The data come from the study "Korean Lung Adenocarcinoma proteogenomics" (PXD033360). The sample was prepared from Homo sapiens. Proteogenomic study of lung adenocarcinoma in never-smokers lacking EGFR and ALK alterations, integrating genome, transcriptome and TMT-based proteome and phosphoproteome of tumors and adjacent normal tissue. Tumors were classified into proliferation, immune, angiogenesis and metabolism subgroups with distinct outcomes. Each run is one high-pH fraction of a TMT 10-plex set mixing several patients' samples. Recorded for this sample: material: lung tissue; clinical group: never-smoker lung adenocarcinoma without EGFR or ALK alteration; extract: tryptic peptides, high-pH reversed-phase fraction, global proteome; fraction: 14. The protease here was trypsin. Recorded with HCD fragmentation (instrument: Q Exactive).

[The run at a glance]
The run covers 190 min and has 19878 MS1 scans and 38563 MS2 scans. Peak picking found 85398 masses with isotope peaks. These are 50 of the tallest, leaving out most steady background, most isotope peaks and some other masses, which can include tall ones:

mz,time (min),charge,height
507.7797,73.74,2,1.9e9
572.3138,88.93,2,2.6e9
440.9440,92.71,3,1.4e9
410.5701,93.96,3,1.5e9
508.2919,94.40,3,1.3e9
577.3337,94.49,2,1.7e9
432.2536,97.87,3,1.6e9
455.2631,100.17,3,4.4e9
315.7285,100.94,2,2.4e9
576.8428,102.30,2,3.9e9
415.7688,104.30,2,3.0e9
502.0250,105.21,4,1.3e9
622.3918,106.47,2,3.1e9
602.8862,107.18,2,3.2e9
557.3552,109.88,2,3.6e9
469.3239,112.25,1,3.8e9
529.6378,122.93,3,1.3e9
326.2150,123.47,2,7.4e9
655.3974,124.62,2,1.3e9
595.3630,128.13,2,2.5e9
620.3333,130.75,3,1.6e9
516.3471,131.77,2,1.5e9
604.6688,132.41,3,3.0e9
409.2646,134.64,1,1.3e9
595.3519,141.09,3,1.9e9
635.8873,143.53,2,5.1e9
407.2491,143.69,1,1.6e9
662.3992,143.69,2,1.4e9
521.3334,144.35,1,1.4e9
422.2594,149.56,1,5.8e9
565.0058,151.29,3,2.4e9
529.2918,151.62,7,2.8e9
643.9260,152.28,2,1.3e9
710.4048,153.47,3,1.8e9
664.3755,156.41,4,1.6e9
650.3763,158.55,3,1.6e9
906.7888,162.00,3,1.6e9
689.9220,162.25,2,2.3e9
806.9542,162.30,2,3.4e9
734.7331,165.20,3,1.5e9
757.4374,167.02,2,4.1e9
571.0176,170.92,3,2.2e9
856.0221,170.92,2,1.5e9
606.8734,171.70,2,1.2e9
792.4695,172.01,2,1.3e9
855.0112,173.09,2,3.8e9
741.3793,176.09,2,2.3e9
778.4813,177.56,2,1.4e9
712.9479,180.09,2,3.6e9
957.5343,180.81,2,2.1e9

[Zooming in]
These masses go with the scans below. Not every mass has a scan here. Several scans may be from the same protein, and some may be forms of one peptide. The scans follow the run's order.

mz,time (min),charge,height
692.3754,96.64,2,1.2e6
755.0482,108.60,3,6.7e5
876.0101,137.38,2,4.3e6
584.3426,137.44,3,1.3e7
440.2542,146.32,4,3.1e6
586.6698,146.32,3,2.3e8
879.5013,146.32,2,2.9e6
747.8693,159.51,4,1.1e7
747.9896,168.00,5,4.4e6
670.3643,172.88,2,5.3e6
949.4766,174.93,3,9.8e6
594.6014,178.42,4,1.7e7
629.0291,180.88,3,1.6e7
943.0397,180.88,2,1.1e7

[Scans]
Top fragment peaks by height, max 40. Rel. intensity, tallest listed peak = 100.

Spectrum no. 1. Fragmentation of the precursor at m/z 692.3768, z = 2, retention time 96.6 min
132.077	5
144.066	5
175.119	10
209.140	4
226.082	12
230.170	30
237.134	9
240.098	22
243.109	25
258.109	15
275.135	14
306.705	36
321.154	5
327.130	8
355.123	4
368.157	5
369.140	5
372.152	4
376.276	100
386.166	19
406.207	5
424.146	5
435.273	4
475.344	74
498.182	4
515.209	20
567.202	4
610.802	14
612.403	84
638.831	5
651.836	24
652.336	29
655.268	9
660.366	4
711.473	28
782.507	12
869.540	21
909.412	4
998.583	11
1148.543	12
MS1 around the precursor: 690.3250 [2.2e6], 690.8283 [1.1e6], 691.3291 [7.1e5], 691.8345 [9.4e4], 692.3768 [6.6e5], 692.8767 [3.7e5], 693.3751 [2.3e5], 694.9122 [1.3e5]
Marked peaks:
376.276 y1
612.403 y3
475.344 y2
230.170 intact tag
711.473 y4
243.109 NQ internal
240.098 b2-H2O
869.540 y6
515.209 b4
386.166 b3
258.109 b2
782.507 y5
998.583 y7
237.134 VH internal
655.268 b6-H2O
144.066 b1
368.157 b3-H2O
369.140 b3-NH3
372.152 NQE internal
209.140 VH-CO internal
909.412 b8
435.273 y6^2
498.182 b4-NH3
Call: (+42.01)-TNQESAVHVK(+229.16) (99%)
From: Isoform 1 of Cytosolic 5'-nucleotidase 3A (NT5C3A, Q9H0P0-1)

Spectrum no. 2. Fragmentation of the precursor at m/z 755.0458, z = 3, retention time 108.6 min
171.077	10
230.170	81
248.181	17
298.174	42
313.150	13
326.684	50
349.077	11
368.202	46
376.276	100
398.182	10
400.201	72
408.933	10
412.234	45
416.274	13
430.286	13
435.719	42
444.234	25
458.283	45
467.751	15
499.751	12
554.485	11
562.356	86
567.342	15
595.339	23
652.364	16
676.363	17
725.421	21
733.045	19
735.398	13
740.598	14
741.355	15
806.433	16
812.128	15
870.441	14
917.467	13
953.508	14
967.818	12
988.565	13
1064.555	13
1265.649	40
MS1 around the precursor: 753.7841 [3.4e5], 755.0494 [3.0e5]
Marked peaks:
376.276 y1
562.356 y2
230.170 intact tag
400.201 b5^2
326.684 b4^2
458.283 b2
298.174 b3^2
435.719 b6^2
1265.649 y8
595.339 b3
725.421 y3
652.364 b4
806.433 b6-CH4SO
567.342 a3
953.508 y5
870.441 b6
735.398 b5-CH4SO
313.150 QPS internal
430.286 a2
499.751 b7^2
Call: (+229.16)-EVHGM(+15.99)AQPSQNNYWK(+229.16) (99%)
From: Stromal cell-derived factor 2 (SDF2, Q99470)

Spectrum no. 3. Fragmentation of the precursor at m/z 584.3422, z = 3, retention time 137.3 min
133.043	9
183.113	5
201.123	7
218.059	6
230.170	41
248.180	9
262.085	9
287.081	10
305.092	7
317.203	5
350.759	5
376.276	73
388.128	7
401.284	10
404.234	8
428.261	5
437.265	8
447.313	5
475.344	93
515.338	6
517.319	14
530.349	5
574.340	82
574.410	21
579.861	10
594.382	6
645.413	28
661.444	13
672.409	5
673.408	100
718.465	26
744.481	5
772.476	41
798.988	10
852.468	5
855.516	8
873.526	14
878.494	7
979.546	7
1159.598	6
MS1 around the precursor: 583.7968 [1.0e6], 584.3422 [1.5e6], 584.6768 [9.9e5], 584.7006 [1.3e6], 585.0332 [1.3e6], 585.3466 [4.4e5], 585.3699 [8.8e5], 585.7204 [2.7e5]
Marked peaks:
673.408 b5
475.344 y2
574.340 b4
376.276 y1
772.476 b6
230.170 intact tag
645.413 a5
718.465 y5
574.410 y3
873.526 b7
517.319 b3
661.444 y4
287.081 C(+57.02)GS-H2O internal
133.043 immonium C(cam)
262.085 TC(+57.02) internal
855.516 b7-H2O
404.234 b2
878.494 y6
979.546 y7
305.092 C(+57.02)GS internal
201.123 SL internal
1159.598 b10-H2O
218.059 C(+57.02)G internal
744.481 a6
317.203 b1
183.113 SL-H2O internal
Call: (+229.16)-SSLGVVTC(+57.02)GSVVK(+229.16) (99%)
From: Stromal cell-derived factor 2 (SDF2, Q99470)

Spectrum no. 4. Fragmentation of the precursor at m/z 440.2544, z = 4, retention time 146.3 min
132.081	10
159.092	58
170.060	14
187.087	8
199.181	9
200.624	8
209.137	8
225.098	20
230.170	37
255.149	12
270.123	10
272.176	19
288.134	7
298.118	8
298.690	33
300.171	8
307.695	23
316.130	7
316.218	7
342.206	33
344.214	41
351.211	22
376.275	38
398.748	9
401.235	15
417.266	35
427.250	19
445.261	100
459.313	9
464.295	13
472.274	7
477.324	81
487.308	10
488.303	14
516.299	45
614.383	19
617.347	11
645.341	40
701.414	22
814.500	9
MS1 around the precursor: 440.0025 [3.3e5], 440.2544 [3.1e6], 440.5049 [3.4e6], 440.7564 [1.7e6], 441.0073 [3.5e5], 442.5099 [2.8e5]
Marked peaks:
445.261 b2
477.324 y2
159.092 immonium W
516.299 b3
344.214 b1
645.341 b4
376.275 y1
230.170 intact tag
417.266 a2
298.690 y3-H2O^2
342.206 y4-H2O^2
307.695 y3^2
701.414 y4
351.211 y4^2
225.098 SH internal
272.176 WL-CO internal
427.250 b2-H2O
614.383 y3
488.303 a3
464.295 y6^2
617.347 a4
814.500 y5
459.313 y2-H2O
398.748 y5-H2O^2
298.118 EW-H2O internal
300.171 WL internal
316.130 EW internal
316.218 a1
472.274 y10^3
288.134 EW-CO internal
Call: (+229.16)-NTAEWLLSHTK(+229.16) (99%)
From: Purine nucleoside phosphorylase (PNP, P00491)

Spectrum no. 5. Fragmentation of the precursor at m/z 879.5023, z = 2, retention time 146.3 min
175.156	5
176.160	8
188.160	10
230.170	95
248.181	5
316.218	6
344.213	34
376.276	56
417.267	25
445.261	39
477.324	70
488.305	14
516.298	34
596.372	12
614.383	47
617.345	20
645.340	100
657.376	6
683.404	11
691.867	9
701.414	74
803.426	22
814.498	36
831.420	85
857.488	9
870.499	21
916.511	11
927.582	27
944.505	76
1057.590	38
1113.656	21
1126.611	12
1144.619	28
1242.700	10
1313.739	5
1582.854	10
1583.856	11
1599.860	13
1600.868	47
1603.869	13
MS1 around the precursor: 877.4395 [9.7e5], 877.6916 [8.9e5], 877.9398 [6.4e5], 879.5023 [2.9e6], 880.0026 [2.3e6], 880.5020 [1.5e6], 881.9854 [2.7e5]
Same neutral mass as scan 4, at another charge and at about the same time. Shared peaks include that scan's b2, b3, b4, y1, y2, y3, y4 and y5.
Marked peaks:
645.340 b4
230.170 intact tag
831.420 b5
944.505 b6
701.414 y4
477.324 y2
376.276 y1
614.383 y3
445.261 b2
1057.590 b7
814.498 y5
516.298 b3
344.213 b1
1144.619 b8
927.582 y6
417.267 a2
803.426 a5
870.499 p-H2O^2
1113.656 y7
617.345 a4
488.305 a3
596.372 y3-H2O
1126.611 b8-H2O
683.404 y4-H2O
916.511 a6
1242.700 y8
691.867 b10^2
316.218 a1
657.376 y9^2
1313.739 y9
Call: (+229.16)-NTAEWLLSHTK(+229.16) (99%)
From: Purine nucleoside phosphorylase (PNP, P00491)

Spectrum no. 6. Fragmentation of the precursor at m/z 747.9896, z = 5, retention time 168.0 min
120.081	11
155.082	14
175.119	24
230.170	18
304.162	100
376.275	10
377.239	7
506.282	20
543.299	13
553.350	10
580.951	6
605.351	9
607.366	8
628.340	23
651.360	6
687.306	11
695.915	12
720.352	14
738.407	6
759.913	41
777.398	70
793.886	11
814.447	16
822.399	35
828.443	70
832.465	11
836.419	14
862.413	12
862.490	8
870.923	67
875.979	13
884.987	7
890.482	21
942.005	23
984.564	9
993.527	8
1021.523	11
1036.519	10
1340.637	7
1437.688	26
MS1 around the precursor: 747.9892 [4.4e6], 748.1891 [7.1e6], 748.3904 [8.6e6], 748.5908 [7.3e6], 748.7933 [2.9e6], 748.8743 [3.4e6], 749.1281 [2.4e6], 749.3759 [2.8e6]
Marked peaks:
304.162 y2
828.443 b12^2
777.398 b5
870.923 y16^2
759.913 b11^2
822.399 y15^2
175.119 y1
942.005 b14^2
628.340 b14^3
890.482 b6
506.282 b2
230.170 intact tag
720.352 y13^2
155.082 PG internal
875.979 b13-H2O^2
862.413 y16-NH3^2
687.306 y6
793.886 y14^2
120.081 immonium F
1021.523 b7
1036.519 y9-NH3
605.351 b3
993.527 a7
862.490 a6
377.239 b1
884.987 b13^2
580.951 y16^3
Call: (+229.16)-FEVGDIMLIRDHINLPGFSGQNPLRGPNDER (99%)
From: Purine nucleoside phosphorylase (PNP, P00491)

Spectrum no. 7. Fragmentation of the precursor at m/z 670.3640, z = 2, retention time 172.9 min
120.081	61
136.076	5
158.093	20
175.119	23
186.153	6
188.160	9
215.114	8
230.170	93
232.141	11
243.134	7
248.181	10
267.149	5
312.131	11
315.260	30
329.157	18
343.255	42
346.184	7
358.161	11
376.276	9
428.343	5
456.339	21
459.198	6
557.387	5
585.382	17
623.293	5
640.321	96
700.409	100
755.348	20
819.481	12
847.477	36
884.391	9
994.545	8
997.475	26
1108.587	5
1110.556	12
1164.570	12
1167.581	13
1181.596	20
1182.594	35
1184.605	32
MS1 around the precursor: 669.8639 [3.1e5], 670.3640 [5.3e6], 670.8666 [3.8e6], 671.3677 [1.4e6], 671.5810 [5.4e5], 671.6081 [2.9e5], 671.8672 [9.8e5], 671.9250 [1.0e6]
Marked peaks:
700.409 b4
640.321 y5
230.170 intact tag
120.081 immonium F
343.255 b1
847.477 b5
315.260 a1
997.475 y8
175.119 y1
456.339 b2
158.093 y1-NH3
755.348 y6
329.157 y3-NH3
585.382 b3
819.481 a5
358.161 LQ(+0.98)D internal
232.141 y2
884.391 y7
994.545 b6
215.114 y2-NH3
243.134 LQ(+0.98) internal
346.184 y3
623.293 y5-NH3
557.387 a3
1108.587 b7
428.343 a2
Call: (+229.16)-LLQ(+0.98)DFFNGR (99%)
From: Heat shock 70 kDa protein 1A (HSPA1A, P0DMV8)

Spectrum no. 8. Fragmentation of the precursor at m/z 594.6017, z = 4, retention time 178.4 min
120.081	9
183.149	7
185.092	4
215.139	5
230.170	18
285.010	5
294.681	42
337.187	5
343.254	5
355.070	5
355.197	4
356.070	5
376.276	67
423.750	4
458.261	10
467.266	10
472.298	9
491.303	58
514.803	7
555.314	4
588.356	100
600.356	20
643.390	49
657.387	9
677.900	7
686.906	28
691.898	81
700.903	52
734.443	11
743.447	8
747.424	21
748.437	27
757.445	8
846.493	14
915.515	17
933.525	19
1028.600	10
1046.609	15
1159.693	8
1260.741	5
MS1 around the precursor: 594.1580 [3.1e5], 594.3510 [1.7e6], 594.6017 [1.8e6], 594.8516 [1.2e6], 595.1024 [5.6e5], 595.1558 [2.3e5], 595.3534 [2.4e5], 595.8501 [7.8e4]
Marked peaks:
588.356 y3
376.276 y1
491.303 y2
294.681 y3^2
747.424 b4
600.356 b3
933.525 b6
230.170 intact tag
915.515 b6-H2O
1046.609 b7
846.493 b5
1028.600 b7-H2O
120.081 immonium F
472.298 b2
1159.693 b8
343.254 b1
Call: (+229.16)-LEQFVSILM(+15.99)ASIPLPDK(+229.16) (70%); else (+229.16)-LEQFVSILMASIP(+15.99)LPDK(+229.16) (15%)
Localization is not certain.
From: Purine nucleoside phosphorylase (PNP, P00491)

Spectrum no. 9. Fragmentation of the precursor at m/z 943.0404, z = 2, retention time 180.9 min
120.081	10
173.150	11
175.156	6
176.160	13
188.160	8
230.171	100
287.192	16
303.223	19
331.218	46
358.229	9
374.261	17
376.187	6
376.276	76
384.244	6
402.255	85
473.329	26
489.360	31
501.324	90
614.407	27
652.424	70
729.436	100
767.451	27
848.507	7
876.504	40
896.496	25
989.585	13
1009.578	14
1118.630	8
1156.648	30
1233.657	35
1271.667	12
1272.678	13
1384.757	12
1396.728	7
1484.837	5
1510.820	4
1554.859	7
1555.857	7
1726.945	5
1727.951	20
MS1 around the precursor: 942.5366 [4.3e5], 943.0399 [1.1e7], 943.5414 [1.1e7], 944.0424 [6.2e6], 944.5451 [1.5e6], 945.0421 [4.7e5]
Marked peaks:
729.436 b5
230.171 intact tag
501.324 b3
402.255 b2
376.276 y1
652.424 y3
331.218 b1
876.504 b6
1233.657 b9
489.360 y2
1156.648 y7
767.451 y4
614.407 b4
473.329 a3
896.496 y5
303.223 a1
374.261 a2
1009.578 y6
1272.678 y8 iso1
989.585 b7
1271.667 y8
1384.757 y9
120.081 immonium F
1118.630 b8
1555.857 y11 iso1
1396.728 b10
848.507 a6
1554.859 y11
384.244 b2-H2O
376.187 LDF internal
Call: (+229.16)-TAVLDFIEDYLK(+229.16) (99%)
From: Syntaxin-18 (STX18, Q9P2W9)

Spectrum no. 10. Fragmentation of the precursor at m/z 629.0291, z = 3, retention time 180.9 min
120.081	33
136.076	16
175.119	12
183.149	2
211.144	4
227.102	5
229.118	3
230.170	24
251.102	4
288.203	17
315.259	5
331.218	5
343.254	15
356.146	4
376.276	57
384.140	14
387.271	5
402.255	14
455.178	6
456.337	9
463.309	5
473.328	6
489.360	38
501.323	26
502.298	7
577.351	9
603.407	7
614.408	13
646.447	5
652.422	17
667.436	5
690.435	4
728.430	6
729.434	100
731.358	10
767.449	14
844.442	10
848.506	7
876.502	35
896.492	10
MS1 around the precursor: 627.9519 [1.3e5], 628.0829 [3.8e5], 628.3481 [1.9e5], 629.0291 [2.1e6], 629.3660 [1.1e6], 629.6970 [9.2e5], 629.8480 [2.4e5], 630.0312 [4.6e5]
The same neutral mass as scan 9, at another charge and at about the same time. Recurring here: that scan's b4, b5, b6, y1, y2, y3, y4 and y5.
Marked peaks:
729.434 b5
376.276 y1
489.360 y2
876.502 b6
120.081 immonium F
501.323 b3
230.170 intact tag
652.422 y3
136.076 immonium Y
402.255 b2
767.449 y4
614.408 b4
896.492 y5
848.506 a6
473.328 a3
331.218 b1
229.118 LD internal
Call: (+229.16)-TAVLDFIEDYLK(+229.16) (99%)
From: Syntaxin-18 (STX18, Q9P2W9)

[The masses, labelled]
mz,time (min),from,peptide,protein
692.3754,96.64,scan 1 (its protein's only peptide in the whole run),(+42.01)-TNQESAVHVK(+229.16),NT5C3A (rests on one peptide)
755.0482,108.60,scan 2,(+229.16)-EVHGM(+15.99)AQPSQNNYWK(+229.16),SDF2
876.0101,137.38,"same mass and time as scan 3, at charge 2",(+229.16)-SSLGVVTC(+57.02)GSVVK(+229.16),SDF2
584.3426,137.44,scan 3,(+229.16)-SSLGVVTC(+57.02)GSVVK(+229.16),SDF2
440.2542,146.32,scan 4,(+229.16)-NTAEWLLSHTK(+229.16),PNP
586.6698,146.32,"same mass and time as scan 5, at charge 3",(+229.16)-NTAEWLLSHTK(+229.16),PNP
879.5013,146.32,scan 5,(+229.16)-NTAEWLLSHTK(+229.16),PNP
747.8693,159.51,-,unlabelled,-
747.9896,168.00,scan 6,(+229.16)-FEVGDIMLIRDHINLPGFSGQNPLRGPNDER,PNP
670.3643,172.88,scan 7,(+229.16)-LLQ(+0.98)DFFNGR,HSPA1A
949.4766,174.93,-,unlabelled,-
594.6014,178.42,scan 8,(+229.16)-LEQFVSILM(+15.99)ASIPLPDK(+229.16) (site uncertain),PNP
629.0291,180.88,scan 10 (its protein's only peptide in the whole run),(+229.16)-TAVLDFIEDYLK(+229.16),STX18 (rests on one peptide)
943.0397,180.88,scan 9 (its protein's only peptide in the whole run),(+229.16)-TAVLDFIEDYLK(+229.16),STX18 (rests on one peptide)

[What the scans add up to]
- Scans 2 and 3: 2 peptides of Stromal cell-derived factor 2 (SDF2, Q99470). These scans cover residues 19-31 and 175-189 of its 211 residues.
- Scans 4, 5, 6 and 8: 3 peptides of Purine nucleoside phosphorylase (PNP, P00491). These scans cover residues 12-22, 124-154 and 271-287 of its 289 residues.